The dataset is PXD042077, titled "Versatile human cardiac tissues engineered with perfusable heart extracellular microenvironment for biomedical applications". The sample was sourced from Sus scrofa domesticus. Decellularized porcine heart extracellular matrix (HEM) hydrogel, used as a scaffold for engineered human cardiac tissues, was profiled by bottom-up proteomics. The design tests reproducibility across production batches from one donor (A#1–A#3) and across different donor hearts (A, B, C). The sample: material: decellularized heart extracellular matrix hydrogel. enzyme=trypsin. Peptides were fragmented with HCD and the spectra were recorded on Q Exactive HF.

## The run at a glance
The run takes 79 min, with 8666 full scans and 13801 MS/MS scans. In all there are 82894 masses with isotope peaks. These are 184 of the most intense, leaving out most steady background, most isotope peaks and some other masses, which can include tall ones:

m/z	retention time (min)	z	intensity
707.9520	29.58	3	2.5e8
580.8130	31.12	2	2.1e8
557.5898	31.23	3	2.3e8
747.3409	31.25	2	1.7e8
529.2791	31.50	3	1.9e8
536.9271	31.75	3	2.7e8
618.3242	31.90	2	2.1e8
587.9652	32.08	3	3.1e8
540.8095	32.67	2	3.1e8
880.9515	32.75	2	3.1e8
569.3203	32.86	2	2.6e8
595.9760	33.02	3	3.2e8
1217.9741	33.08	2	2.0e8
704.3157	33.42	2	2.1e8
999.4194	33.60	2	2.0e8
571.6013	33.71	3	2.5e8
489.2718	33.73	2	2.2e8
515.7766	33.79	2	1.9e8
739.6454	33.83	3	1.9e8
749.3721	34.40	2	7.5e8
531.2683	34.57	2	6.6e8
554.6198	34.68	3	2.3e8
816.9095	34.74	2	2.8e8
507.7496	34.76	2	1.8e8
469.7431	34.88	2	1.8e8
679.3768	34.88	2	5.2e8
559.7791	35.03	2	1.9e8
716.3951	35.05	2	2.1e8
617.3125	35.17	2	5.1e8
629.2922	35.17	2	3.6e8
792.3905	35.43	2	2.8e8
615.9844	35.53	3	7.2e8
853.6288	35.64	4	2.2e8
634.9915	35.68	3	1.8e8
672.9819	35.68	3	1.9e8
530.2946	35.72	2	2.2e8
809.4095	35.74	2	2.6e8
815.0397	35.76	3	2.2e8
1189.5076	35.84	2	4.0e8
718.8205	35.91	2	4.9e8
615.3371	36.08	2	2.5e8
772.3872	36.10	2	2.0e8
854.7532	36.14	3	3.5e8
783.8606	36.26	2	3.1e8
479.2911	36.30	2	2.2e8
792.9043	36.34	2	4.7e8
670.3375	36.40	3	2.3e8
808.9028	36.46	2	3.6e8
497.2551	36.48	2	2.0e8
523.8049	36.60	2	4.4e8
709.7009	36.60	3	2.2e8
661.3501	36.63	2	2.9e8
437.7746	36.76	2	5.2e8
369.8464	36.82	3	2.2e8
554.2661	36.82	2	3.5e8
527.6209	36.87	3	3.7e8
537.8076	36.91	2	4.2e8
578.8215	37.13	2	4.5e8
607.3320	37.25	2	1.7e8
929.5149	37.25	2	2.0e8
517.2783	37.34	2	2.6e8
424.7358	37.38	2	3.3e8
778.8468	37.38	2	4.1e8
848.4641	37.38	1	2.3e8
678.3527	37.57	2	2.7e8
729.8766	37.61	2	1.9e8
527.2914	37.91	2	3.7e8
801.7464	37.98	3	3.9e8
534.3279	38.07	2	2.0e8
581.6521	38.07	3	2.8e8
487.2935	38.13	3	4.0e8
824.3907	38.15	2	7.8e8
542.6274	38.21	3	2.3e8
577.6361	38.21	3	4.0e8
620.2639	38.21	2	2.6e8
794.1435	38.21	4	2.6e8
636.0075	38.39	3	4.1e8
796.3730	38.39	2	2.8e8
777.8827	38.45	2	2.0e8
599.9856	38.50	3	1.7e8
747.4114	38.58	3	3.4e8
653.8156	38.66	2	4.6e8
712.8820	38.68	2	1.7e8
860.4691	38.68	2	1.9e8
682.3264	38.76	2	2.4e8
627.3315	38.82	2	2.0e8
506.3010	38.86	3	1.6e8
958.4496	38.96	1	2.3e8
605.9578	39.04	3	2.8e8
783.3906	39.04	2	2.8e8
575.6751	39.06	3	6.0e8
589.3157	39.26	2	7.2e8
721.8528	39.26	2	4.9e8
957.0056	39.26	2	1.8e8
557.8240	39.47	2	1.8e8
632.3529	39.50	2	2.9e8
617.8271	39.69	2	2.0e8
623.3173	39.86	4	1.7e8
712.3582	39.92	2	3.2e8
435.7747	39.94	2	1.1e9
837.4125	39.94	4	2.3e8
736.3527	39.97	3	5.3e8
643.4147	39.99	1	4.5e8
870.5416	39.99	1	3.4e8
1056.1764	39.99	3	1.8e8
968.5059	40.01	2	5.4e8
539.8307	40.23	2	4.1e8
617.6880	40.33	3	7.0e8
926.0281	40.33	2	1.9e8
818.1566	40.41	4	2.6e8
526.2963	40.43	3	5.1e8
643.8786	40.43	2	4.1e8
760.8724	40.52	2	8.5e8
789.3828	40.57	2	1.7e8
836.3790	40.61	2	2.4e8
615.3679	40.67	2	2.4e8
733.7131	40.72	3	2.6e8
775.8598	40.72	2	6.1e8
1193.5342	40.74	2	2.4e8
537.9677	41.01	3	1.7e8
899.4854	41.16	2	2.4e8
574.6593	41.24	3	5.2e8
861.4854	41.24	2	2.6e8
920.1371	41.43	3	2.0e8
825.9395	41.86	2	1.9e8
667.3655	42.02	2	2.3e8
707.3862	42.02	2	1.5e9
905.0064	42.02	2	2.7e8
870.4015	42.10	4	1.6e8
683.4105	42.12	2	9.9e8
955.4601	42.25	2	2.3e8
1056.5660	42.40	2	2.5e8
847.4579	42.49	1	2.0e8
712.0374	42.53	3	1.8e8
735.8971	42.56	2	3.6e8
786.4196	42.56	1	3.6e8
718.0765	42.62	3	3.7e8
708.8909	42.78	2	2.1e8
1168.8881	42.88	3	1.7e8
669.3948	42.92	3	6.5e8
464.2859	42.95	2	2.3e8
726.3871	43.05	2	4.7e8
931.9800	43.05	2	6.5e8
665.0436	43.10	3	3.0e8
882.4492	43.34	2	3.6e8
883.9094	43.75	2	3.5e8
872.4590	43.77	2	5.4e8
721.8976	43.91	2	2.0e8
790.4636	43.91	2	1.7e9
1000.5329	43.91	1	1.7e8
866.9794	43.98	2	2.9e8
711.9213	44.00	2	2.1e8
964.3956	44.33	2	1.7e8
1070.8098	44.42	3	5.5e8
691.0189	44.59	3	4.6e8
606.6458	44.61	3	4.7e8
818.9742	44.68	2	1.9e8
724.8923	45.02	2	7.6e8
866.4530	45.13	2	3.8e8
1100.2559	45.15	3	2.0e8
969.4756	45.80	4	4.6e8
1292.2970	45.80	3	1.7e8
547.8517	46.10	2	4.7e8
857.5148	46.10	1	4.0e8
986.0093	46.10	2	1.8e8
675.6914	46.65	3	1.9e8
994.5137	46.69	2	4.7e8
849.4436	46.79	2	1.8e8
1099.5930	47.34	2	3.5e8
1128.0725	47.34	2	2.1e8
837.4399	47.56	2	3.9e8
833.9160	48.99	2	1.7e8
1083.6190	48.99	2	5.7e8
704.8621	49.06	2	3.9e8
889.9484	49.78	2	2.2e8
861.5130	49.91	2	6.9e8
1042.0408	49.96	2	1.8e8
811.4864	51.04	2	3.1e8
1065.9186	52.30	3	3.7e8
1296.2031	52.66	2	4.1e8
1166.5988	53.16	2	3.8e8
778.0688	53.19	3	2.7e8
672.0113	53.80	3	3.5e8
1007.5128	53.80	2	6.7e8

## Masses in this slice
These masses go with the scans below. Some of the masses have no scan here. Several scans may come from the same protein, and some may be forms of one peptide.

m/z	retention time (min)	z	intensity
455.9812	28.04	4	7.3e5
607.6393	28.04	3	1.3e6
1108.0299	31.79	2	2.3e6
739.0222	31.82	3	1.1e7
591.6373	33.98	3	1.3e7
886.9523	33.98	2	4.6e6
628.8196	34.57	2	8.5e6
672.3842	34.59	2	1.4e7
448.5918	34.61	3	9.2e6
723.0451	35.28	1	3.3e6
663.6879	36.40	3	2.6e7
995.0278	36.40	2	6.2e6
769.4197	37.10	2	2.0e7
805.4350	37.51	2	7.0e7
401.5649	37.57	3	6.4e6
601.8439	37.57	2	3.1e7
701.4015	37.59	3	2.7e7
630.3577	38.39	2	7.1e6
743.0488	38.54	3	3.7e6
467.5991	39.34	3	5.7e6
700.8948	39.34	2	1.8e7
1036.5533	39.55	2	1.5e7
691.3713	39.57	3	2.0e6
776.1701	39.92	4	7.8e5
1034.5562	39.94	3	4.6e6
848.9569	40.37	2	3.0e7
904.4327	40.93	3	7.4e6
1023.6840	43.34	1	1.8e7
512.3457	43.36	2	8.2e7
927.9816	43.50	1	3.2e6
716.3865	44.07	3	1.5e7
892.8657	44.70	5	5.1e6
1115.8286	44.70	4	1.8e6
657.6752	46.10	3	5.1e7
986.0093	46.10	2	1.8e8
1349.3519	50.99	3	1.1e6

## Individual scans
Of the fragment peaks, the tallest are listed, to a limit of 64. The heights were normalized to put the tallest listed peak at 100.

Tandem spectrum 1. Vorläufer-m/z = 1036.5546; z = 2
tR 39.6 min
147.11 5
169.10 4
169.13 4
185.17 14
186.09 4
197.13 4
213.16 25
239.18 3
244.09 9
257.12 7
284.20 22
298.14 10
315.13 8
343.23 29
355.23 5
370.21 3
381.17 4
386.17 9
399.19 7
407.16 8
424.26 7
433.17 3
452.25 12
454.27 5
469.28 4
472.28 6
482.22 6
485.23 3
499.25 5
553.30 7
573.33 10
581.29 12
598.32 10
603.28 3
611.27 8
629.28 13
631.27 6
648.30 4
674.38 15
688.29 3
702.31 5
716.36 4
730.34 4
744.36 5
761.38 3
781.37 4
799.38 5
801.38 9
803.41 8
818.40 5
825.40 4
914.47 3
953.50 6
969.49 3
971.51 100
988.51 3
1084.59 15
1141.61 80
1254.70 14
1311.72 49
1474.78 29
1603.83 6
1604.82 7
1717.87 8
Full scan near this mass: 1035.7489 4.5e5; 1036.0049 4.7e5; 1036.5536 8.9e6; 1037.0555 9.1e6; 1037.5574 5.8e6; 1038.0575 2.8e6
Best hit: VLAANEYGIGLPAETTEPVK (99%)
Labelled peaks: 147.11 is y1 | 169.10 is PA internal | 169.13 is PV-CO internal | 185.17 is a2 | 186.09 is AN internal | 197.13 is PV internal | 213.16 is b2 | 244.09 is NE internal | 257.12 is AAN internal | 284.20 is b3 | 298.14 is PAE internal | 315.13 is ANE internal | 343.23 is y3 | 355.23 is b4 | 370.21 is LAAN internal | 386.17 is AANE internal | 399.19 is PAET internal | 407.16 is NEY internal | 452.25 is b5-NH3 | 469.28 is b5 | 472.28 is y4 | 573.33 is y5 | 581.29 is b6-NH3 | 598.32 is b6 | 629.28 is PAETTE internal | 674.38 is y6 | 744.36 is b7-NH3 | 761.38 is b7 | 801.38 is b8-NH3 | 803.41 is y7 | 818.40 is b8 | 914.47 is b9-NH3 | 953.50 is y9-H2O | 971.51 is y9 | 988.51 is b10 | 1084.59 is y10 | 1141.61 is y11 | 1254.70 is y12 | 1311.72 is y13 | 1474.78 is y14 | 1603.83 is y15 | 1604.82 is y15+i | 1717.87 is y16

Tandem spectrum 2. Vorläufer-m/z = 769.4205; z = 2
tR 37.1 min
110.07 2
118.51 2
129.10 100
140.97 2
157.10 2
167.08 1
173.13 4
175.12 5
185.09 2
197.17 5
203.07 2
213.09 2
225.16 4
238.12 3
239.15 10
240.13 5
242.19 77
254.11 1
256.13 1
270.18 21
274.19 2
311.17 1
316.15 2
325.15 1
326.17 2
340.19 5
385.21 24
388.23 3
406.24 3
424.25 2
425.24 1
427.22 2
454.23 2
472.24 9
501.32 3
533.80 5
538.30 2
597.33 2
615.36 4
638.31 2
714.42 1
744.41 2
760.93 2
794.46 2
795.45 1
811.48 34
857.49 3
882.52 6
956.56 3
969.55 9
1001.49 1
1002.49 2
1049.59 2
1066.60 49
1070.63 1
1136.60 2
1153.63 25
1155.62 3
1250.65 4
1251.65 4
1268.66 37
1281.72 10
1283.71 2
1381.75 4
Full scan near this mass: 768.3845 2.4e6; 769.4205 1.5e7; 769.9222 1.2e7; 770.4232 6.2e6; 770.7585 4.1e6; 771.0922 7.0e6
Best hit: (+57.02)-VLDSPSAPVNLNVR (80%); alternatively something else (20%)
Labelled peaks: 129.10 is a1 | 157.10 is b1 | 167.08 is SP-H2O internal | 175.12 is y1 | 185.09 is SP internal | 203.07 is DS internal | 238.12 is PSA-H2O internal | 242.19 is a2 | 256.13 is PSA internal | 270.18 is b2 | 274.19 is y2 | 311.17 is PVN internal | 316.15 is LDS internal | 385.21 is b3 | 388.23 is y3 | 406.24 is y7(2+) | 424.25 is PVNL internal | 454.23 is b4-H2O | 472.24 is b4 | 501.32 is y4 | 533.80 is y10(2+) | 538.30 is PVNLN internal | 615.36 is y5 | 638.31 is b6-H2O | 714.42 is y6 | 794.46 is y7-NH3 | 811.48 is y7 | 882.52 is y8 | 969.55 is y9 | 1066.60 is y10 | 1136.60 is y11-NH3 | 1153.63 is y11 | 1250.65 is y12-H2O | 1251.65 is y12-NH3 | 1268.66 is y12 | 1381.75 is y13

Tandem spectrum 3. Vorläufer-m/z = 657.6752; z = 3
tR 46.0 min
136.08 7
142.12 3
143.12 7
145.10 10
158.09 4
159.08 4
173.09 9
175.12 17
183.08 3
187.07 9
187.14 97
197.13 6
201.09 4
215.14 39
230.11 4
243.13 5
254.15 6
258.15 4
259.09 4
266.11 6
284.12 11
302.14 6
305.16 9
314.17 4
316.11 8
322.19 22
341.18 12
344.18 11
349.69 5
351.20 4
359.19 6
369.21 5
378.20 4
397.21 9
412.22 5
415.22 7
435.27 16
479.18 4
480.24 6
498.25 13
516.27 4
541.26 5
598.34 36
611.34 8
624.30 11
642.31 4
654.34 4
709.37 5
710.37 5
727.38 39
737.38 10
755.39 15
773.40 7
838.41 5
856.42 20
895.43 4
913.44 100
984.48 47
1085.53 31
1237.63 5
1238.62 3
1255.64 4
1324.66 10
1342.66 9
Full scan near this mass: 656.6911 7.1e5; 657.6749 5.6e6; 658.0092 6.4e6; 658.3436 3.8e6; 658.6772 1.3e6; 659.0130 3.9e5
Best hit: TLEATISGLTAGEEYIFR (99%)
Labelled peaks: 136.08 is imm. Y | 145.10 is AT-CO internal | 158.09 is y1-NH3 | 159.08 is GE-CO internal | 173.09 is AT internal | 175.12 is y1 | 183.08 is EA-H2O internal | 187.07 is GE internal | 187.14 is a2 | 197.13 is b2-H2O | 201.09 is EA internal | 215.14 is b2 | 230.11 is TAG internal | 243.13 is LE internal | 258.15 is ISG internal | 259.09 is EE internal | 284.12 is EAT-H2O internal | 302.14 is EAT internal | 305.16 is y2-NH3 | 314.17 is LEA internal | 316.11 is GEE internal | 322.19 is y2 | 344.18 is b3 | 359.19 is TISG internal | 397.21 is b4-H2O | 415.22 is b4 | 435.27 is y3 | 479.18 is GEEY internal | 498.25 is b5-H2O | 516.27 is b5 | 598.34 is y4 | 611.34 is b6-H2O | 709.37 is y5-H2O | 727.38 is y5 | 755.39 is b8-H2O | 773.40 is b8 | 838.41 is y6-H2O | 856.42 is y6 | 895.43 is y7-H2O | 913.44 is y7 | 984.48 is y8 | 1085.53 is y9 | 1237.63 is y11-H2O | 1255.64 is y11 | 1324.66 is y12-H2O | 1342.66 is y12

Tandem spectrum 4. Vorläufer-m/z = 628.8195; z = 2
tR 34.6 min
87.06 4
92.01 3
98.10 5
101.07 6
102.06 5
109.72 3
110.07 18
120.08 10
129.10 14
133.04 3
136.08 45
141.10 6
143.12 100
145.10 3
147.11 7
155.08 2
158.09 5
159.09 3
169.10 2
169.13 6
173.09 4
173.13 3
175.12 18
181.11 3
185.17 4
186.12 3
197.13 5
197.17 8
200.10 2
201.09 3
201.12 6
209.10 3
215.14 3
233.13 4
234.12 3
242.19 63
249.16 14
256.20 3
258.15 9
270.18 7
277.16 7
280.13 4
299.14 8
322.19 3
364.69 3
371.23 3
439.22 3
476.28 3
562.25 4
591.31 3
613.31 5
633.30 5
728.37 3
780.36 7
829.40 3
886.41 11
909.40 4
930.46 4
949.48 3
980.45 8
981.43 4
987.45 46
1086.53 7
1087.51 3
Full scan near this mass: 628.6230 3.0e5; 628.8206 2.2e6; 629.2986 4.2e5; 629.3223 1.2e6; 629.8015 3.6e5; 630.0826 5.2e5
Best hit: (+57.02)-LVTGSEYQFR (90%)
Labelled peaks: 101.07 is imm. Q | 102.06 is imm. E | 120.08 is imm. F | 136.08 is imm. Y | 143.12 is a1 | 158.09 is y1-NH3 | 173.13 is VT-CO internal | 175.12 is y1 | 201.12 is VT internal | 242.19 is a2 | 258.15 is VTG internal | 270.18 is b2 | 322.19 is y2 | 371.23 is b3 | 613.31 is y4 | 886.41 is y7 | 987.45 is y8 | 1086.53 is y9

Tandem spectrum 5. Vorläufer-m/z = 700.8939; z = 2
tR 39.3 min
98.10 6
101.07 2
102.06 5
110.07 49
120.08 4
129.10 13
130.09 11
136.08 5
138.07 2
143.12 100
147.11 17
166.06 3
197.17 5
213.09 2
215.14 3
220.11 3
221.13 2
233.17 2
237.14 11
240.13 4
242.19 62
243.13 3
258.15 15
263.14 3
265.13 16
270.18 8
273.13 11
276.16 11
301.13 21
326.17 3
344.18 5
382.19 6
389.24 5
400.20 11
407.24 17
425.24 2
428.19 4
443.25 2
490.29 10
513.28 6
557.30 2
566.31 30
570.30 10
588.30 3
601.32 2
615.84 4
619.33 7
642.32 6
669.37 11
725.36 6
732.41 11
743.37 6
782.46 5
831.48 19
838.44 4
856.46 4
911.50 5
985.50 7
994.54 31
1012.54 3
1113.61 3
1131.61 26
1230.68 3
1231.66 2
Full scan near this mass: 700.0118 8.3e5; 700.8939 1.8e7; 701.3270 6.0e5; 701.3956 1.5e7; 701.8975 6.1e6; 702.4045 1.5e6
Best hit: (+57.02)-IVHYVIETLEK (85%); alternatively something else (15%)
Labelled peaks: 102.06 is imm. E | 110.07 is imm. H | 129.10 is y1-H2O | 130.09 is y1-NH3 | 136.08 is imm. Y | 143.12 is a1 | 147.11 is y1 | 215.14 is TL internal | 237.14 is VH internal | 242.19 is a2 | 243.13 is IE internal | 258.15 is y2-H2O | 263.14 is YV internal | 270.18 is b2 | 273.13 is HY-CO internal | 276.16 is y2 | 301.13 is HY internal | 326.17 is IET-H2O internal | 344.18 is IET internal | 389.24 is y3 | 400.20 is VHY internal | 407.24 is b3 | 443.25 is VIET internal | 490.29 is y4 | 513.28 is HYVI internal | 557.30 is y9-H2O(2+) | 566.31 is y9(2+) | 570.30 is b4 | 601.32 is y5-H2O | 615.84 is y10(2+) | 619.33 is y5 | 669.37 is b5 | 732.41 is y6 | 782.46 is b6 | 831.48 is y7 | 911.50 is b7 | 994.54 is y8 | 1012.54 is b8 | 1131.61 is y9 | 1230.68 is y10

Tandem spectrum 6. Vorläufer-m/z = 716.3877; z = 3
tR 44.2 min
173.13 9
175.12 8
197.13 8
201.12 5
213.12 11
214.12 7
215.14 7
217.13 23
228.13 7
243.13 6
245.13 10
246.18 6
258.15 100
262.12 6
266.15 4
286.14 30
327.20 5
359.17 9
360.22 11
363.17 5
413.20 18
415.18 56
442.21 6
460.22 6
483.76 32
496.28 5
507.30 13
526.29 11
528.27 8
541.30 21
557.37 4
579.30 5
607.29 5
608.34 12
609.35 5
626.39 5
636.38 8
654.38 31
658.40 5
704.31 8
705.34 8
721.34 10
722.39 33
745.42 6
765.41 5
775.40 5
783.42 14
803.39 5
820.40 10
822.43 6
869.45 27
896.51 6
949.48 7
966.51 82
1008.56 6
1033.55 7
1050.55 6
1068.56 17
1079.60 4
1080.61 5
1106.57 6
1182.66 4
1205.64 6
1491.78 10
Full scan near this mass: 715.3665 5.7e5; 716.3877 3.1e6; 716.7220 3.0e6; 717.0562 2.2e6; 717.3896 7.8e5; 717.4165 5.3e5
Best hit: (+57.02)-DIEIKPSVELPFNTFNVK (75%); alternatively something else (25%)
Labelled peaks: 214.12 is NV internal | 215.14 is IE-CO internal | 217.13 is PF-CO internal | 243.13 is IE internal | 245.13 is PF internal | 246.18 is y2 | 258.15 is a2 | 262.12 is FN internal | 286.14 is b2 | 359.17 is PFN internal | 360.22 is y3 | 363.17 is FNT internal | 413.20 is PSVE internal | 415.18 is b3 | 460.22 is PFNT internal | 483.76 is y8(2+) | 507.30 is y4 | 526.29 is PSVEL internal | 528.27 is b4 | 607.29 is PFNTF internal | 608.34 is y5 | 721.34 is PFNTFN internal | 722.39 is y6 | 822.43 is b7-H2O | 869.45 is y7 | 949.48 is y8-NH3 | 966.51 is y8 | 1050.55 is b9-H2O | 1068.56 is b9 | 1079.60 is y9 | 1080.61 is y9+i | 1491.78 is y13

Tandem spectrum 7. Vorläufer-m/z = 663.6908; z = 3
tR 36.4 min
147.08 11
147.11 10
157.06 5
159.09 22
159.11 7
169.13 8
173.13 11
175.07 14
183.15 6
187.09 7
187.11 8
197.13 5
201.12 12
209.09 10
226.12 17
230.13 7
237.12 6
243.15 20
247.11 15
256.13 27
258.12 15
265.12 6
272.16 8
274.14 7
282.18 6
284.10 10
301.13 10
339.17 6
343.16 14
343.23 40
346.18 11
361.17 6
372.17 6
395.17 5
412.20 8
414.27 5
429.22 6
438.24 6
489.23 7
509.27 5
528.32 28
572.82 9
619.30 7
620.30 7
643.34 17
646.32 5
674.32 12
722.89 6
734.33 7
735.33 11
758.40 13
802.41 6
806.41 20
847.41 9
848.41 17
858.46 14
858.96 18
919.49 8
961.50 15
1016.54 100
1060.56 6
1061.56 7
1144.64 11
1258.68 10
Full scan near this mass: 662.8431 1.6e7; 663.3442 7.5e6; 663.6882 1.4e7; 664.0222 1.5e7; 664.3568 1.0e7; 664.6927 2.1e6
Best hit: SSVSLAWNKPIYDGGAPVK (99%)
Labelled peaks: 147.08 is a2 | 147.11 is y1 | 157.06 is b2-H2O | 159.09 is imm. W | 159.11 is SV-CO internal | 169.13 is PV-CO internal | 173.13 is SL-CO internal | 175.07 is b2 | 187.11 is SV internal | 197.13 is PV internal | 201.12 is SL internal | 226.12 is GAP internal | 230.13 is AW-CO internal | 243.15 is NK internal | 256.13 is b3-H2O | 258.12 is AW internal | 272.16 is SLA internal | 274.14 is b3 | 301.13 is WN internal | 343.16 is b4-H2O | 343.23 is y3 | 361.17 is b4 | 372.17 is AWN internal | 414.27 is y4 | 429.22 is WNK internal | 489.23 is PIYD internal | 528.32 is y6 | 572.82 is y11(2+) | 643.34 is y7 | 722.89 is y13(2+) | 758.40 is y14(2+) | 806.41 is y8 | 858.46 is y16(2+) | 858.96 is y16(2+)+i | 919.49 is y9 | 1016.54 is y10 | 1144.64 is y11 | 1258.68 is y12

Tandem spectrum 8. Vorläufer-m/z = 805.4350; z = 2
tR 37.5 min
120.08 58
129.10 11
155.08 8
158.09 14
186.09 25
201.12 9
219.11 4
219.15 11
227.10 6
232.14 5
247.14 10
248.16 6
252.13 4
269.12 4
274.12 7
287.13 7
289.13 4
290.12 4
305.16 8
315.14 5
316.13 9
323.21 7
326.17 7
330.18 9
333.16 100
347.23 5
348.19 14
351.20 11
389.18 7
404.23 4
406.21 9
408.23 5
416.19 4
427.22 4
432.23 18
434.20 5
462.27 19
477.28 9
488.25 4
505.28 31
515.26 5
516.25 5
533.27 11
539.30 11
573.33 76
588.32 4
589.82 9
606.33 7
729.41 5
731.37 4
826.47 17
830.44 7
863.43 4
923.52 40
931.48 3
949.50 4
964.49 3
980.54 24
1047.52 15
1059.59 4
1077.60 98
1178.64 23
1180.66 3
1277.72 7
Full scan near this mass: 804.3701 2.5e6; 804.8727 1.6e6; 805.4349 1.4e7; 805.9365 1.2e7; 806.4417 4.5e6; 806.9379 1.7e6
Best hit: NAFVTPGPPGVPEVTK (99%)
Labelled peaks: 120.08 is imm. F | 129.10 is y1-H2O | 155.08 is PG internal | 158.09 is a2 | 186.09 is b2 | 201.12 is VT internal | 219.11 is AF internal | 219.15 is FV-CO internal | 227.10 is PE internal | 247.14 is FV internal | 248.16 is y2 | 252.13 is PGP internal | 305.16 is a3 | 315.14 is b3-H2O | 316.13 is b3-NH3 | 326.17 is VPE internal | 330.18 is FVT-H2O internal | 333.16 is b3 | 347.23 is y3 | 348.19 is FVT internal | 351.20 is PPGV internal | 404.23 is a4 | 406.21 is PGPPG internal | 427.22 is PEVT internal | 432.23 is b4 | 462.27 is y9(2+) | 505.28 is a5 | 515.26 is b5-H2O | 516.25 is b5-NH3 | 533.27 is b5 | 539.30 is y11(2+) | 573.33 is y5 | 589.82 is y12(2+) | 729.41 is y7 | 826.47 is y8 | 923.52 is y9 | 980.54 is y10 | 1059.59 is y11-H2O | 1077.60 is y11 | 1178.64 is y12 | 1277.72 is y13

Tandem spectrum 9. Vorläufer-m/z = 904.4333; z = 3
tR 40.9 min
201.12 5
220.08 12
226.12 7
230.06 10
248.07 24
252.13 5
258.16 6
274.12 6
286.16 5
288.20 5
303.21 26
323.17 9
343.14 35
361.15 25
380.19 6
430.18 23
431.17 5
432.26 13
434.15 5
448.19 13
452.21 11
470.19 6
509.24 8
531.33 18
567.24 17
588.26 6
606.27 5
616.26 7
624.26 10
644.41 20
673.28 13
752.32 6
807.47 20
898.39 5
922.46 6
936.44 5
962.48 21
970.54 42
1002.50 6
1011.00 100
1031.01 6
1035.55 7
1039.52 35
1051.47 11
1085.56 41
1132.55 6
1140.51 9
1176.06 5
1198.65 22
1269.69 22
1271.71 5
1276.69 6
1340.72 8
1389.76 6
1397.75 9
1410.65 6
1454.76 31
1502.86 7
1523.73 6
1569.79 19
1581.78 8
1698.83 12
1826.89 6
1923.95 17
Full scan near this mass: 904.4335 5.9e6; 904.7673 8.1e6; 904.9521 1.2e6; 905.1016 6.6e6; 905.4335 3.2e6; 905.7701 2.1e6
Best hit: C(+57.02)SLSWGPPQEDGGAAIDYYIVEKR (99%)
Labelled peaks: 201.12 is SL internal | 220.08 is a2 | 226.12 is PQ internal | 230.06 is b2-H2O | 248.07 is b2 | 252.13 is GPP internal | 274.12 is SW internal | 303.21 is y2 | 323.17 is PPQ internal | 343.14 is b3-H2O | 361.15 is b3 | 380.19 is GPPQ internal | 430.18 is b4-H2O | 432.26 is y3 | 448.19 is b4 | 452.21 is PPQE internal | 470.19 is PQED internal | 531.33 is y4 | 567.24 is PPQED internal | 616.26 is b5-H2O | 624.26 is PPQEDG internal | 644.41 is y5 | 673.28 is b6-H2O | 807.47 is y6 | 962.48 is y17(2+) | 970.54 is y7 | 1002.50 is y18-NH3(2+) | 1011.00 is y18(2+) | 1031.01 is y19-NH3(2+) | 1039.52 is y19(2+) | 1085.56 is y8 | 1132.55 is y20(2+) | 1176.06 is y21(2+) | 1198.65 is y9 | 1269.69 is y10 | 1340.72 is y11 | 1397.75 is y12 | 1454.76 is y13 | 1569.79 is y14 | 1698.83 is y15 | 1826.89 is y16 | 1923.95 is y17

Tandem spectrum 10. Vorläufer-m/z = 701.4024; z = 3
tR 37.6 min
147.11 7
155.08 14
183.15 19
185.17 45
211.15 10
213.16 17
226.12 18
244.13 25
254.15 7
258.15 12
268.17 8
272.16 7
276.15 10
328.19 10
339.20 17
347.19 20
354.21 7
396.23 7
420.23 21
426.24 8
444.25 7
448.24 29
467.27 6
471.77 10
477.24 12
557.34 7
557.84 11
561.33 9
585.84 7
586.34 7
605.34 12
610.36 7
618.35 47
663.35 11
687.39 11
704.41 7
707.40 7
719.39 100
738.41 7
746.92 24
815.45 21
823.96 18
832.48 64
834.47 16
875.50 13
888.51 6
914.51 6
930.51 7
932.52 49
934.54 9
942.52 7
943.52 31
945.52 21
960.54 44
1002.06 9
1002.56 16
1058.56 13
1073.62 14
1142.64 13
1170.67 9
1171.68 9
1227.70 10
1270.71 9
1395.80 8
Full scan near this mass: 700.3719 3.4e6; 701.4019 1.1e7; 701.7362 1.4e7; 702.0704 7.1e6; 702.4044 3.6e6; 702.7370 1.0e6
Best hit: VLDKPGPPAGPLQITGLTAEK (99%)
Labelled peaks: 147.11 is y1 | 155.08 is PG internal | 183.15 is PL-CO internal | 185.17 is a2 | 211.15 is PL internal | 213.16 is b2 | 226.12 is PAG internal | 244.13 is DK internal | 258.15 is y2-H2O | 268.17 is b5-H2O(2+) | 272.16 is y5-H2O(2+) | 276.15 is y2 | 328.19 is b3 | 339.20 is PLQ internal | 347.19 is y3 | 354.21 is b7(2+) | 396.23 is GPLQ internal | 420.23 is PGPPA internal | 448.24 is y4 | 471.77 is y9-H2O(2+) | 477.24 is PGPPAG internal | 561.33 is y5 | 585.84 is y11(2+) | 586.34 is y11(2+)+i | 610.36 is b6 | 618.35 is y6 | 707.40 is b7 | 719.39 is y7 | 738.41 is y15-NH3(2+) | 746.92 is y15(2+) | 815.45 is y8-NH3 | 823.96 is y17(2+) | 832.48 is y8 | 875.50 is b9 | 914.51 is b10-H2O | 932.52 is b10 | 942.52 is y9-H2O | 943.52 is y9-NH3 | 945.52 is y19(2+) | 960.54 is y9 | 1002.06 is y20(2+) | 1002.56 is y20(2+)+i | 1073.62 is y10 | 1170.67 is y11 | 1171.68 is y11+i | 1227.70 is y12 | 1270.71 is b13 | 1395.80 is y14

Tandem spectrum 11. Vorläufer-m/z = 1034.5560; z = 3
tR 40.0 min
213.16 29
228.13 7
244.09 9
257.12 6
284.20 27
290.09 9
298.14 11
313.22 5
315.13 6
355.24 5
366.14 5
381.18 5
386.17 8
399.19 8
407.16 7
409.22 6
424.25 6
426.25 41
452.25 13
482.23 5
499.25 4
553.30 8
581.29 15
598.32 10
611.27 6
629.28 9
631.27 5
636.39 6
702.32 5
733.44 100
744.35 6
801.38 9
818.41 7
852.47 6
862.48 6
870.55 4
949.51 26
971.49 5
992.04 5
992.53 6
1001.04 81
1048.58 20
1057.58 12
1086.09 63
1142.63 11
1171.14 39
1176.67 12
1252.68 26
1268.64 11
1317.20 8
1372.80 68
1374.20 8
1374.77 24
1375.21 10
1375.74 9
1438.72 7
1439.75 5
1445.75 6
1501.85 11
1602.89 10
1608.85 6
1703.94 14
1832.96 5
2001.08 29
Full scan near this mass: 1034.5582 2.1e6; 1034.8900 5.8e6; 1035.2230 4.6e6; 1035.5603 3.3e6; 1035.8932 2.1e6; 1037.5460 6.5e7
Compared with scan 1, this peptide measures about 1029.55 Da heavier. Recurring here: that scan's b2, b3, b4, b6 and b8. Shifted by that mass: scan 1's y1 to 1176.67 (y11 here), y3 to 1372.80 (y13 here), y4 to 1501.85 (y14 here), y5 to 1602.89 (y15 here), y6 to 1703.94 (y16 here).
Best hit: VLAANEYGIGLPAETTEPVKVSEPPLPPGR (99%)
Labelled peaks: 213.16 is b2 | 228.13 is GIG internal | 244.09 is NE internal | 257.12 is AAN internal | 284.20 is b3 | 298.14 is PAE internal | 315.13 is ANE internal | 355.24 is b4 | 386.17 is AANE internal | 399.19 is PAET internal | 407.16 is NEY internal | 409.22 is y4-NH3 | 426.25 is y4 | 452.25 is b5-NH3 | 581.29 is b6-NH3 | 598.32 is b6 | 629.28 is PAETTE internal | 636.39 is y6 | 733.44 is y7 | 744.35 is b7-NH3 | 801.38 is b8-NH3 | 818.41 is b8 | 852.47 is y16(2+) | 862.48 is y8 | 949.51 is y9 | 971.49 is b10-NH3 | 992.04 is y19-H2O(2+) | 992.53 is y19-NH3(2+) | 1001.04 is y19(2+) | 1048.58 is y10 | 1057.58 is y20(2+) | 1086.09 is y21(2+) | 1142.63 is y22(2+) | 1171.14 is y23(2+) | 1176.67 is y11 | 1252.68 is y24(2+) | 1317.20 is y25(2+) | 1372.80 is y13 | 1501.85 is y14 | 1602.89 is y15 | 1703.94 is y16 | 2001.08 is y19

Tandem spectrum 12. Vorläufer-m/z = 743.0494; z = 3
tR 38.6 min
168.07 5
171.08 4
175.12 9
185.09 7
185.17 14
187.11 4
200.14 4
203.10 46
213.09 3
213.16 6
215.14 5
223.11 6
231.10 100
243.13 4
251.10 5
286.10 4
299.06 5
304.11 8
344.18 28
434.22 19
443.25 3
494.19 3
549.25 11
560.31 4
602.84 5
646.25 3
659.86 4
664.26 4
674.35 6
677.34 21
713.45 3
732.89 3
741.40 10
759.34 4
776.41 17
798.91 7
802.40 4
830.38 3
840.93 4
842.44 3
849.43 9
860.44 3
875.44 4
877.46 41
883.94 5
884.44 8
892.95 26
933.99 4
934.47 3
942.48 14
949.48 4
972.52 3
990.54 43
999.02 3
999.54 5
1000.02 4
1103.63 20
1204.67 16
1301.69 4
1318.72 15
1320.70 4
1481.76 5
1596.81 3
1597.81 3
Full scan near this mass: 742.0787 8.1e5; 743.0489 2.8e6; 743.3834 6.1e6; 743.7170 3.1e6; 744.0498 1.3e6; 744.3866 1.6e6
Best hit: TEIVSTDYNTLLTVKDC(+57.02)VR (99%)
Labelled peaks: 175.12 is y1 | 185.17 is IV-CO internal | 187.11 is VS internal | 203.10 is a2 | 213.09 is b2-H2O | 213.16 is IV internal | 215.14 is TL internal | 231.10 is b2 | 243.13 is EI internal | 286.10 is STD-H2O internal | 304.11 is STD internal | 344.18 is b3 | 434.22 is y3 | 443.25 is b4 | 494.19 is TDYN internal | 549.25 is y4 | 602.84 is y10(2+) | 659.86 is y11(2+) | 677.34 is y5 | 732.89 is y12-NH3(2+) | 741.40 is y12(2+) | 776.41 is y6 | 798.91 is y13(2+) | 849.43 is y14(2+) | 860.44 is y7-NH3 | 877.46 is y7 | 883.94 is y15-H2O(2+) | 884.44 is y15-NH3(2+) | 892.95 is y15(2+) | 942.48 is y16(2+) | 972.52 is y8-H2O | 990.54 is y8 | 999.02 is y17(2+) | 1103.63 is y9 | 1204.67 is y10 | 1301.69 is y11-NH3 | 1318.72 is y11 | 1596.81 is y13 | 1597.81 is y13+i

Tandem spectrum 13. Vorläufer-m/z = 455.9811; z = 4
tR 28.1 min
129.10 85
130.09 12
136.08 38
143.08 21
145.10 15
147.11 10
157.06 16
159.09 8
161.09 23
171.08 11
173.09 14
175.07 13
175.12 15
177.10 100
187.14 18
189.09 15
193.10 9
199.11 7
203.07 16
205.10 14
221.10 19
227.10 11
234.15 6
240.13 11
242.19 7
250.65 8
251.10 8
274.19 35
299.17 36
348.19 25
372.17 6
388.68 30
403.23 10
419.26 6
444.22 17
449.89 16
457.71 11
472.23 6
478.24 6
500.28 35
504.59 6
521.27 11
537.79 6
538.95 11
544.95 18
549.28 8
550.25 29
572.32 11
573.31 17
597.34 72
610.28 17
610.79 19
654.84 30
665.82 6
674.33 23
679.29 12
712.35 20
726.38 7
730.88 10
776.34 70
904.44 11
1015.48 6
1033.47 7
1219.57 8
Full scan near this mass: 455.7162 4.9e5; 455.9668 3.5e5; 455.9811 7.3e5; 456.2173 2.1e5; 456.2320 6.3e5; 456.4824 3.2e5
Best hit: STATIKWEKPESDGGSK (99%)
Labelled peaks: 129.10 is y1-H2O | 130.09 is y1-NH3 | 147.11 is y1 | 159.09 is imm. W | 161.09 is a2 | 171.08 is b2-H2O | 189.09 is b2 | 234.15 is y2 | 348.19 is y4 | 388.68 is y8(2+) | 449.89 is y12(3+) | 521.27 is y14(3+) | 544.95 is y15(3+) | 550.25 is y6 | 572.32 is KWEK internal | 610.28 is y11(2+) | 610.79 is y11(2+)+i | 665.82 is y12-NH3(2+) | 674.33 is y12(2+) | 679.29 is y7 | 730.88 is y13(2+) | 776.34 is y8 | 904.44 is y9 | 1015.48 is y10-H2O | 1033.47 is y10 | 1219.57 is y11

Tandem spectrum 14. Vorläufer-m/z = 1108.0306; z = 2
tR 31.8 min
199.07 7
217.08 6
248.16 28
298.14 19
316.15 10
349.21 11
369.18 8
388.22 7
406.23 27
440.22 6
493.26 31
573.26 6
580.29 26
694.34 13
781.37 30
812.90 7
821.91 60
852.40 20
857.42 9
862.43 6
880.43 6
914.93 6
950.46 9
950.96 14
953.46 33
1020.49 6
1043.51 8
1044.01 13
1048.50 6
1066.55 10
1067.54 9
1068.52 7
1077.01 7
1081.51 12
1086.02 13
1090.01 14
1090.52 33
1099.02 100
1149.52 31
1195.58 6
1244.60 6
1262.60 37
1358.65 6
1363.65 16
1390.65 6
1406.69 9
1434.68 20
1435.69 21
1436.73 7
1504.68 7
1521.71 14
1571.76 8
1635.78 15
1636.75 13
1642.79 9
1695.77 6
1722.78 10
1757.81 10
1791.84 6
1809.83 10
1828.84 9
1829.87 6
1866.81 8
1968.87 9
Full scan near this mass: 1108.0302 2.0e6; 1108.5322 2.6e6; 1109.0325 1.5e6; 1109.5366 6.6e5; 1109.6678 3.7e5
Best hit: ESVAADAGRYEITASNSSGTTK (99%)
Labelled peaks: 199.07 is b2-H2O | 217.08 is b2 | 248.16 is y2 | 298.14 is b3-H2O | 316.15 is b3 | 349.21 is y3 | 369.18 is b4-H2O | 388.22 is y4-H2O | 406.23 is y4 | 440.22 is b5-H2O | 493.26 is y5 | 573.26 is b6 | 580.29 is y6 | 694.34 is y7 | 781.37 is y8 | 812.90 is y16-H2O(2+) | 821.91 is y16(2+) | 852.40 is y9 | 857.42 is b9 | 914.93 is y18(2+) | 950.46 is y19(2+) | 950.96 is y19(2+)+i | 953.46 is y10 | 1020.49 is b10 | 1043.51 is y21(2+) | 1044.01 is y21(2+)+i | 1066.55 is y11 | 1099.02 is prec-H2O(2+) | 1149.52 is b11 | 1195.58 is y12 | 1244.60 is b12-H2O | 1262.60 is b12 | 1358.65 is y13 | 1363.65 is b13 | 1406.69 is a14 | 1434.68 is b14 | 1435.69 is b14+i | 1504.68 is b15-NH3 | 1521.71 is b15 | 1571.76 is y15 | 1635.78 is b16 | 1642.79 is y16 | 1722.78 is b17 | 1757.81 is y17 | 1791.84 is b18-H2O | 1809.83 is b18 | 1828.84 is y18

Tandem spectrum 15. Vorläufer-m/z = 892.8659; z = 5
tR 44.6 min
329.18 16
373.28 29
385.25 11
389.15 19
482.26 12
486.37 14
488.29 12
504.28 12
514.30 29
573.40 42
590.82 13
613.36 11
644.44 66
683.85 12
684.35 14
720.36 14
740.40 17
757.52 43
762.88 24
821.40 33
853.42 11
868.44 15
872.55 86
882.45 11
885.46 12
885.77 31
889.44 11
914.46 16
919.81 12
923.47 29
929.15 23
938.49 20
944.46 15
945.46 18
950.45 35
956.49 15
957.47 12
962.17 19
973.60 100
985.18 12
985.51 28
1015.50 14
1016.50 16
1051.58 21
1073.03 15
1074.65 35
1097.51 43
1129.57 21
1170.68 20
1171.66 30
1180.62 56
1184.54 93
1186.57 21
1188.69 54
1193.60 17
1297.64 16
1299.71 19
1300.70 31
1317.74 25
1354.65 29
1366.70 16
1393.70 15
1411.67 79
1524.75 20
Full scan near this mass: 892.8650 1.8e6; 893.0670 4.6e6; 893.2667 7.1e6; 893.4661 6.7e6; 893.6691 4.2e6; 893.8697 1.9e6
Best hit: AGISGKPEPTIEWYKDDKELQTNALVC(+57.02)VENTTDLASILIK (99%)
Labelled peaks: 329.18 is b4 | 373.28 is y3 | 385.25 is LASI internal | 389.15 is C(+57.02)VE internal | 486.37 is y4 | 514.30 is b6 | 573.40 is y5 | 590.82 is b12(2+) | 644.44 is y6 | 683.85 is b13(2+) | 684.35 is b13(2+)+i | 740.40 is b8 | 757.52 is y7 | 872.55 is y8 | 929.15 is b25(3+) | 938.49 is b10 | 944.46 is b17(2+) | 962.17 is b26(3+) | 973.60 is y9 | 1015.50 is b27(3+) | 1051.58 is b11 | 1073.03 is b19(2+) | 1074.65 is y10 | 1129.57 is b20(2+) | 1170.68 is y11-H2O | 1171.66 is y11-NH3 | 1180.62 is b12 | 1188.69 is y11 | 1193.60 is b21(2+) | 1299.71 is y12-H2O | 1300.70 is y12-NH3 | 1317.74 is y12 | 1366.70 is b13

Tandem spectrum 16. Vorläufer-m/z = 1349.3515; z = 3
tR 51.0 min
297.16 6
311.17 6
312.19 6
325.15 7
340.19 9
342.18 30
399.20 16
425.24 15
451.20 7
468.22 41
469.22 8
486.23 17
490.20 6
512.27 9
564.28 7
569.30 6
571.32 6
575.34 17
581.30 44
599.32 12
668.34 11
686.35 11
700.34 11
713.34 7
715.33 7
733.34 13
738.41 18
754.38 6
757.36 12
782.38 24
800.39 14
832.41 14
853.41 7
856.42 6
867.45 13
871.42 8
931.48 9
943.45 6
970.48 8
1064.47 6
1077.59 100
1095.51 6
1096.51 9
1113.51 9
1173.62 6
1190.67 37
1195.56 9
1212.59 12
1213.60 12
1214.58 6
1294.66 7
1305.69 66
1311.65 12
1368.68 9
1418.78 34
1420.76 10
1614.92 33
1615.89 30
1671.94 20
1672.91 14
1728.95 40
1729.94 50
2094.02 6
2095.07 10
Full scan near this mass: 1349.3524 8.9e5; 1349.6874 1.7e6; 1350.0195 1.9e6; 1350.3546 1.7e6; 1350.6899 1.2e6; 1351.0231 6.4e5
Best hit: (+57.02)-NAVGSISNPSEVVGPITC(+57.02)IDSYGGPVIDLPLEYTEVVK (65%); alternatively something else (35%)
Labelled peaks: 311.17 is GGPV internal | 312.19 is PIT internal | 325.15 is b3-NH3 | 340.19 is PLE internal | 342.18 is b3 | 399.20 is b4 | 425.24 is PVID internal | 468.22 is b5-H2O | 486.23 is b5 | 490.20 is TC(+57.02)ID internal | 512.27 is PSEVV internal | 569.30 is PSEVVG internal | 571.32 is a6 | 575.34 is y5 | 581.30 is b6-H2O | 599.32 is b6 | 668.34 is b7-H2O | 686.35 is b7 | 733.34 is PLEYTE internal | 738.41 is y6 | 782.38 is b8-H2O | 800.39 is b8 | 867.45 is y7 | 1077.59 is y9 | 1095.51 is b11-H2O | 1113.51 is b11 | 1173.62 is y10-NH3 | 1190.67 is y10 | 1195.56 is b12-NH3 | 1212.59 is b12 | 1213.60 is b12+i | 1305.69 is y11 | 1311.65 is b13 | 1368.68 is b14 | 1418.78 is y12 | 1614.92 is y14 | 1671.94 is y15 | 1728.95 is y16 | 1729.94 is y16+i

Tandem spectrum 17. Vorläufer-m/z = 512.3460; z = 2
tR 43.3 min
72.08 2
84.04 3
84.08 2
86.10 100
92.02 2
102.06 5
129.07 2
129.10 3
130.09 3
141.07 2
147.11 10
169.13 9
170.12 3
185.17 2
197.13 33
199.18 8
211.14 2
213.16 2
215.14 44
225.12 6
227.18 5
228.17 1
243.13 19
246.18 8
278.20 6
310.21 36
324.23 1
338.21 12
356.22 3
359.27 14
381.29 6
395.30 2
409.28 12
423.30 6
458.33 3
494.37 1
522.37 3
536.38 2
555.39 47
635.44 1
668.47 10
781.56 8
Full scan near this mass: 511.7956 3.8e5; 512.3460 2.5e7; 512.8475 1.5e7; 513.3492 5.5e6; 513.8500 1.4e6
Best hit: ELLLPVLVK (99%)
Labelled peaks: 72.08 is imm. V | 84.04 is imm. E-H2O | 84.08 is imm. K-NH3 | 86.10 is imm. L/I | 102.06 is a1 | 129.10 is y1-H2O | 130.09 is y1-NH3 | 147.11 is y1 | 169.13 is PV-CO internal | 185.17 is VL-CO internal | 197.13 is PV internal | 199.18 is LL-CO internal | 211.14 is LP internal | 213.16 is VL internal | 215.14 is a2 | 225.12 is b2-H2O | 227.18 is LL internal | 243.13 is b2 | 246.18 is y2 | 278.20 is y5(2+) | 310.21 is LPV internal | 324.23 is LLP internal | 338.21 is b3-H2O | 356.22 is b3 | 359.27 is y3 | 409.28 is PVLV internal | 423.30 is LLPV internal | 458.33 is y4 | 555.39 is y5 | 668.47 is y6 | 781.56 is y7

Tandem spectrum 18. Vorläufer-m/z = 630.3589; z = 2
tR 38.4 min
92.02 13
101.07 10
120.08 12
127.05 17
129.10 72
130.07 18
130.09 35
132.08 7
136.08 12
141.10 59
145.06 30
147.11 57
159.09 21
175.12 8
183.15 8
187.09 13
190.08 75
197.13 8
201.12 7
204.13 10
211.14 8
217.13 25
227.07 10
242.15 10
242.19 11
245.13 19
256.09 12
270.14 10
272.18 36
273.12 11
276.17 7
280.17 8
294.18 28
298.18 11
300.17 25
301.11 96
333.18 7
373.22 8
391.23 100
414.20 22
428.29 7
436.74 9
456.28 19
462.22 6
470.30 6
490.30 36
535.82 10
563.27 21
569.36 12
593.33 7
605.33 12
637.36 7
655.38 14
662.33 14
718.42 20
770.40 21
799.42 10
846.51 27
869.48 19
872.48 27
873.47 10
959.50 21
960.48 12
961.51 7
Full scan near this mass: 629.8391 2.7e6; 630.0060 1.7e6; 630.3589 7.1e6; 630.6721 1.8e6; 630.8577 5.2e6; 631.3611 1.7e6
Best hit: (+57.02)-DQLKIDVPFK (40%); alternatively something else (60%)
Labelled peaks: 101.07 is imm. Q | 120.08 is imm. F | 129.10 is y1-H2O | 130.09 is y1-NH3 | 145.06 is a1 | 147.11 is y1 | 197.13 is VP internal | 217.13 is PF-CO internal | 242.15 is QL internal | 242.19 is LK internal | 245.13 is PF internal | 273.12 is a2 | 276.17 is y2-H2O | 294.18 is y2 | 301.11 is b2 | 373.22 is y3-H2O | 391.23 is y3 | 414.20 is b3 | 456.28 is KIDV internal | 470.30 is LKID internal | 490.30 is y4 | 535.82 is y9-NH3(2+) | 605.33 is y5 | 637.36 is b5-H2O | 655.38 is b5 | 718.42 is y6 | 770.40 is b6 | 846.51 is y7 | 869.48 is b7

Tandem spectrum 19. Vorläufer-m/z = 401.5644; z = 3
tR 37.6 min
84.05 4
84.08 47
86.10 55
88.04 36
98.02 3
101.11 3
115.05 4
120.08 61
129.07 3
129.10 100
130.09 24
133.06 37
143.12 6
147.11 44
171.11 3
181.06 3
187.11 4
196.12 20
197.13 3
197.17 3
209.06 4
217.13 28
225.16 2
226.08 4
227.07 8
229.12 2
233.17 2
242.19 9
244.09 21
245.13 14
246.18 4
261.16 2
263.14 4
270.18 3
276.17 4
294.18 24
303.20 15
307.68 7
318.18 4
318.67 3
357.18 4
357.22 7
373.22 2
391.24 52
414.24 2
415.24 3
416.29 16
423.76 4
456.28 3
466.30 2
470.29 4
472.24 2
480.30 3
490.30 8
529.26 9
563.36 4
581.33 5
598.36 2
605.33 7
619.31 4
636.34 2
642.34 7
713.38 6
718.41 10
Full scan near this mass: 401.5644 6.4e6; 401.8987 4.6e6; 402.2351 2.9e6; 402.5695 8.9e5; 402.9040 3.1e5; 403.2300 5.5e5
Best hit: DQLKIDVPFK (99%)
Labelled peaks: 84.05 is imm. Q-NH3 | 84.08 is imm. K-NH3 | 86.10 is imm. L/I | 88.04 is a1 | 101.11 is imm. K | 120.08 is imm. F | 129.10 is y1-H2O | 130.09 is y1-NH3 | 147.11 is y1 | 196.12 is y3(2+) | 197.13 is VP internal | 217.13 is PF-CO internal | 226.08 is b2-H2O | 227.07 is b2-NH3 | 229.12 is ID internal | 242.19 is LK internal | 244.09 is b2 | 245.13 is PF internal | 276.17 is y2-H2O | 294.18 is y2 | 357.18 is b3 | 357.22 is KID internal | 373.22 is y3-H2O | 391.24 is y3 | 415.24 is y7-NH3(2+) | 423.76 is y7(2+) | 456.28 is KIDV internal | 480.30 is y8(2+) | 490.30 is y4 | 581.33 is b5-NH3 | 598.36 is b5 | 605.33 is y5 | 713.38 is b6 | 718.41 is y6

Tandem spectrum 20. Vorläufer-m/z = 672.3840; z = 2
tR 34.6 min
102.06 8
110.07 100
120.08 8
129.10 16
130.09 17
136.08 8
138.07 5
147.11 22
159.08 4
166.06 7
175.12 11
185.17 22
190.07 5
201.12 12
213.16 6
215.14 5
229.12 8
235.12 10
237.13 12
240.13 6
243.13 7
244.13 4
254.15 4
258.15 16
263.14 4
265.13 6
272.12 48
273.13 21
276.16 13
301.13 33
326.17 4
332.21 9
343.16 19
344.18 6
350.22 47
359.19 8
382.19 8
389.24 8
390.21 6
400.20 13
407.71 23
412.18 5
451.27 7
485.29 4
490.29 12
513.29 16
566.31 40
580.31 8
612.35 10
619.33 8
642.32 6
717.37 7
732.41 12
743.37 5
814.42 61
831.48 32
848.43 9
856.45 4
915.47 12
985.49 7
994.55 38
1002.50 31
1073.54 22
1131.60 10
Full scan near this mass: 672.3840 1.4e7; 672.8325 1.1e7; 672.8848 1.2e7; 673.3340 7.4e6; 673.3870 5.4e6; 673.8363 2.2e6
Compared with scan 5, this peptide measures about 57.02 Da lighter. The peaks in common include scan 5's y3, y4, y5, y6, y7, y8, y9 and y9(2+). Moved by the same mass: scan 5's b2 to 213.16, b3 to 350.22, b4 to 513.29, b5 to 612.35.
Best hit: IVHYVIETLEK (99%)
Labelled peaks: 102.06 is imm. E | 110.07 is imm. H | 129.10 is y1-H2O | 130.09 is y1-NH3 | 136.08 is imm. Y | 147.11 is y1 | 185.17 is a2 | 213.16 is b2 | 215.14 is TL internal | 237.13 is VH internal | 243.13 is IE internal | 258.15 is y2-H2O | 263.14 is YV internal | 273.13 is HY-CO internal | 276.16 is y2 | 301.13 is HY internal | 326.17 is IET-H2O internal | 332.21 is b3-H2O | 344.18 is IET internal | 350.22 is b3 | 389.24 is y3 | 400.20 is VHY internal | 485.29 is a4 | 490.29 is y4 | 513.29 is b4 | 566.31 is y9(2+) | 612.35 is b5 | 619.33 is y5 | 732.41 is y6 | 831.48 is y7 | 994.55 is y8 | 1131.60 is y9

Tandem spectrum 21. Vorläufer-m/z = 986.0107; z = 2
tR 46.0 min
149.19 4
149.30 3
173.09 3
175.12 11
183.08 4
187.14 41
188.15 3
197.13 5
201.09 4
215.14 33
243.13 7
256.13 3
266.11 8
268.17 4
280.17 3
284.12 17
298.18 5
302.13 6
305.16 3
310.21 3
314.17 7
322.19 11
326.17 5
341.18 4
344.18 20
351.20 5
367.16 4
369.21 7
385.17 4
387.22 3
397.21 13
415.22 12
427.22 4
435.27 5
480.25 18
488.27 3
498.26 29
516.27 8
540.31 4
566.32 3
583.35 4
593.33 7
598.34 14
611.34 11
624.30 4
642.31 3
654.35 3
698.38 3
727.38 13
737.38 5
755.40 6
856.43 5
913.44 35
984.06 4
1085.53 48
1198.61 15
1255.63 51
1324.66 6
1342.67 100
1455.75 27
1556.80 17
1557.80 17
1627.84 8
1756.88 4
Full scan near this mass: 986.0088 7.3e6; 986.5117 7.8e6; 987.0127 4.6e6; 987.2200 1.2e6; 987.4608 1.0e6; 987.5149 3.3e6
The same neutral mass as scan 3, in a different charge state and at about the same time. Shared peaks include that scan's y3, y4, y5, y6, y7, y9, y11 and y12.
Best hit: TLEATISGLTAGEEYIFR (99%)
Labelled peaks: 173.09 is AT internal | 175.12 is y1 | 183.08 is EA-H2O internal | 187.14 is a2 | 197.13 is b2-H2O | 201.09 is EA internal | 215.14 is b2 | 243.13 is LE internal | 305.16 is y2-NH3 | 314.17 is LEA internal | 322.19 is y2 | 326.17 is b3-H2O | 344.18 is b3 | 387.22 is a4 | 397.21 is b4-H2O | 415.22 is b4 | 435.27 is y3 | 488.27 is a5 | 498.26 is b5-H2O | 516.27 is b5 | 598.34 is y4 | 611.34 is b6-H2O | 698.38 is b7-H2O | 727.38 is y5 | 755.40 is b8-H2O | 856.43 is y6 | 913.44 is y7 | 1085.53 is y9 | 1198.61 is y10 | 1255.63 is y11 | 1324.66 is y12-H2O | 1342.67 is y12 | 1455.75 is y13 | 1556.80 is y14 | 1557.80 is y14+i | 1627.84 is y15 | 1756.88 is y16

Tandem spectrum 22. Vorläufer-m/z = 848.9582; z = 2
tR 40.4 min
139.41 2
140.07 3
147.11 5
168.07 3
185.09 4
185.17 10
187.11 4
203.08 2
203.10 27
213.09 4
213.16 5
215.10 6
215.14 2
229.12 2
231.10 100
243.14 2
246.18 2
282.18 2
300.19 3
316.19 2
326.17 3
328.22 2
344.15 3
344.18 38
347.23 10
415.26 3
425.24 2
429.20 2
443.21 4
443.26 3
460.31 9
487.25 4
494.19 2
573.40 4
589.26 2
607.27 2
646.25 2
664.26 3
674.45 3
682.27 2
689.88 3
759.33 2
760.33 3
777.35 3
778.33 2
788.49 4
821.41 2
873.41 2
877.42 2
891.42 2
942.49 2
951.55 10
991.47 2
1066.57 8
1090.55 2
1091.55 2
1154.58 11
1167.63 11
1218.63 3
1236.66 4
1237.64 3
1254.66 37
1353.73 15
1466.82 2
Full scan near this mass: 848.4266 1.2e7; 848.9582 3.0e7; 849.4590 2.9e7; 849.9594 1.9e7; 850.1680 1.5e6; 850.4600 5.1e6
Compared with scan 12, the neutral mass is about 530.22 Da lighter. Recurring here: that scan's b2 and b3. Moved by the same mass: that scan's y5 to 147.11 (y1 here), y6 to 246.18 (y2 here), y7 to 347.23 (y3 here), y8 to 460.31 (y4 here), y9 to 573.40 (y5 here).
Best hit: TEIVSTDYNTLLTVK (99%)
Labelled peaks: 147.11 is y1 | 185.17 is IV-CO internal | 187.11 is VS internal | 203.10 is a2 | 213.09 is b2-H2O | 213.16 is IV internal | 215.14 is TL internal | 231.10 is b2 | 243.14 is EI internal | 246.18 is y2 | 282.18 is IVS-H2O internal | 300.19 is IVS internal | 316.19 is a3 | 326.17 is b3-H2O | 328.22 is TLL internal | 344.18 is b3 | 347.23 is y3 | 425.24 is b4-H2O | 460.31 is y4 | 494.19 is TDYN internal | 573.40 is y5 | 674.45 is y6 | 788.49 is y7 | 951.55 is y8 | 1167.63 is y10 | 1254.66 is y11 | 1353.73 is y12 | 1466.82 is y13
Probably mixed in: VDIDVPDVNIEGPDAK (2+, m/z 848.43): 215.10 is b2 | 443.21 is b4 | 487.25 is y5 | 942.49 is y9 | 1154.58 is y11

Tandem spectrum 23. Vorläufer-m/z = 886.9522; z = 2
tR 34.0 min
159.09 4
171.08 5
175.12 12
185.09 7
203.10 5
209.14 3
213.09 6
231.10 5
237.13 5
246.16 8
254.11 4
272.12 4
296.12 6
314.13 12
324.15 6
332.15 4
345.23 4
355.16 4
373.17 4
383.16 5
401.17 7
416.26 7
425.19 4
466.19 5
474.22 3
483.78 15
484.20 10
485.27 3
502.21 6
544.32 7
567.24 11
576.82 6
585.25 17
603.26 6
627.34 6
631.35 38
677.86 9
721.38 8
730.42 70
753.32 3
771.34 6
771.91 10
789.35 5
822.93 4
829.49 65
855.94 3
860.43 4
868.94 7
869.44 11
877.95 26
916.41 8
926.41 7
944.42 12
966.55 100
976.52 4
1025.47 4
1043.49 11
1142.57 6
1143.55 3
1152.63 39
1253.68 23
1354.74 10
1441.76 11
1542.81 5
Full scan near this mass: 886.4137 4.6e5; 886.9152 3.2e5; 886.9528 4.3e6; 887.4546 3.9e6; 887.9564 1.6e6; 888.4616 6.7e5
Best hit: ETTSTTWHVVSQAVAR (99%)
Labelled peaks: 159.09 is imm. W | 175.12 is y1 | 203.10 is a2 | 209.14 is HV-CO internal | 213.09 is b2-H2O | 231.10 is b2 | 237.13 is HV internal | 246.16 is y2 | 314.13 is b3-H2O | 324.15 is WH internal | 332.15 is b3 | 345.23 is y3 | 401.17 is b4-H2O | 416.26 is y4 | 425.19 is TWH internal | 483.78 is y9(2+) | 502.21 is b5-H2O | 544.32 is y5 | 576.82 is y10(2+) | 603.26 is b6-H2O | 627.34 is y11(2+) | 631.35 is y6 | 677.86 is y12(2+) | 721.38 is y13(2+) | 730.42 is y7 | 771.91 is y14(2+) | 789.35 is b7-H2O | 829.49 is y8 | 877.95 is prec-H2O(2+) | 916.41 is a8 | 926.41 is b8-H2O | 944.42 is b8 | 966.55 is y9 | 1025.47 is b9-H2O | 1043.49 is b9 | 1152.63 is y10 | 1253.68 is y11 | 1354.74 is y12 | 1441.76 is y13 | 1542.81 is y14

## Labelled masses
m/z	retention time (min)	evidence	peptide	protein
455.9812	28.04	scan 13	STATIKWEKPESDGGSK	Titin (A0A8D0P1X1)
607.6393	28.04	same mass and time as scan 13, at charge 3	STATIKWEKPESDGGSK	Titin (A0A8D0P1X1)
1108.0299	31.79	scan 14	ESVAADAGRYEITASNSSGTTK	Titin (A0A8D0P1X1)
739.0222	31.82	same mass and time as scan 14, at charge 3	ESVAADAGRYEITASNSSGTTK	Titin (A0A8D0P1X1)
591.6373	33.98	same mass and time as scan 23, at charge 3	ETTSTTWHVVSQAVAR	Titin (A0A8D0P1X1)
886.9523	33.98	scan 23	ETTSTTWHVVSQAVAR	Titin (A0A8D0P1X1)
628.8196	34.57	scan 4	(+57.02)-LVTGSEYQFR	Titin (A0A8D0P1X1)
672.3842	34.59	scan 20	IVHYVIETLEK	Titin (A0A8D0P1X1)
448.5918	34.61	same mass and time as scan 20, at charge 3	IVHYVIETLEK	Titin (A0A8D0P1X1)
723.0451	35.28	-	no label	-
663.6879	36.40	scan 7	SSVSLAWNKPIYDGGAPVK	Titin (A0A8D0P1X1)
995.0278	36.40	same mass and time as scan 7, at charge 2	SSVSLAWNKPIYDGGAPVK	Titin (A0A8D0P1X1)
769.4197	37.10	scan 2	(+57.02)-VLDSPSAPVNLNVR (uncertain)	Titin (A0A8D0P1X1), if the peptide is right
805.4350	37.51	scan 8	NAFVTPGPPGVPEVTK	Titin (A0A8D0P1X1)
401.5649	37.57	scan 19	DQLKIDVPFK	Titin (A0A8D0P1X1)
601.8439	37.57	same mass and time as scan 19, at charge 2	DQLKIDVPFK	Titin (A0A8D0P1X1)
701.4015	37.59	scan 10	VLDKPGPPAGPLQITGLTAEK	Titin (A0A8D0P1X1)
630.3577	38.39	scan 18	(+57.02)-DQLKIDVPFK (only a guess)	Titin (A0A8D0P1X1), if the peptide is right
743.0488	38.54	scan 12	TEIVSTDYNTLLTVKDC(+57.02)VR	Titin (A0A8D0P1X1)
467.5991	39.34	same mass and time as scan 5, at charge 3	(+57.02)-IVHYVIETLEK	Titin (A0A8D0P1X1)
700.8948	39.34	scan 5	(+57.02)-IVHYVIETLEK	Titin (A0A8D0P1X1)
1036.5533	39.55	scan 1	VLAANEYGIGLPAETTEPVK	Titin (A0A8D0P1X1)
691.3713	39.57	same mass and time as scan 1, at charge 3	VLAANEYGIGLPAETTEPVK	Titin (A0A8D0P1X1)
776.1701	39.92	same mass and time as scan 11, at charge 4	VLAANEYGIGLPAETTEPVKVSEPPLPPGR	Titin (A0A8D0P1X1)
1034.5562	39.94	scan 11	VLAANEYGIGLPAETTEPVKVSEPPLPPGR	Titin (A0A8D0P1X1)
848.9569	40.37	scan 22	TEIVSTDYNTLLTVK	Titin (A0A8D0P1X1)
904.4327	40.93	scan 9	C(+57.02)SLSWGPPQEDGGAAIDYYIVEKR	Titin (A0A8D0P1X1)
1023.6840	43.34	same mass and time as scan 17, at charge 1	ELLLPVLVK	Titin (A0A8D0P1X1)
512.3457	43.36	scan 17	ELLLPVLVK	Titin (A0A8D0P1X1)
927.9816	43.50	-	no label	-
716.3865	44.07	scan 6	(+57.02)-DIEIKPSVELPFNTFNVK (uncertain)	Titin (A0A8D0P1X1), if the peptide is right
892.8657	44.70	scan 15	AGISGKPEPTIEWYKDDKELQTNALVC(+57.02)VENTTDLASILIK	Titin (A0A8D0P1X1)
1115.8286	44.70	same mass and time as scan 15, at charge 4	AGISGKPEPTIEWYKDDKELQTNALVC(+57.02)VENTTDLASILIK	Titin (A0A8D0P1X1)
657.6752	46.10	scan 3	TLEATISGLTAGEEYIFR	Titin (A0A8D0P1X1)
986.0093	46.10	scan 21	TLEATISGLTAGEEYIFR	Titin (A0A8D0P1X1)
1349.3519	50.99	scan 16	(+57.02)-NAVGSISNPSEVVGPITC(+57.02)IDSYGGPVIDLPLEYTEVVK (uncertain)	Titin (A0A8D0P1X1), if the peptide is right

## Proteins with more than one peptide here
- Scans 1, 3, 4, 5, 7, 8, 9, 10, 11, 12, 13, 14, 15, 17, 19, 20, 21, 22 and 23: 17 peptides of Titin (A0A8D0P1X1). These scans cover residues 18625-18643, 18880-18909, 18918-18934, 18958-18975, 19018-19027, 19136-19151, 19159-19168, 19444-19462, 19487-19531, 20014-20024, 20068-20076, 20146-20167, 20502-20541 and 20669-20684 of its 27034 residues. Scans 2, 6, 16 and 18 may belong here too.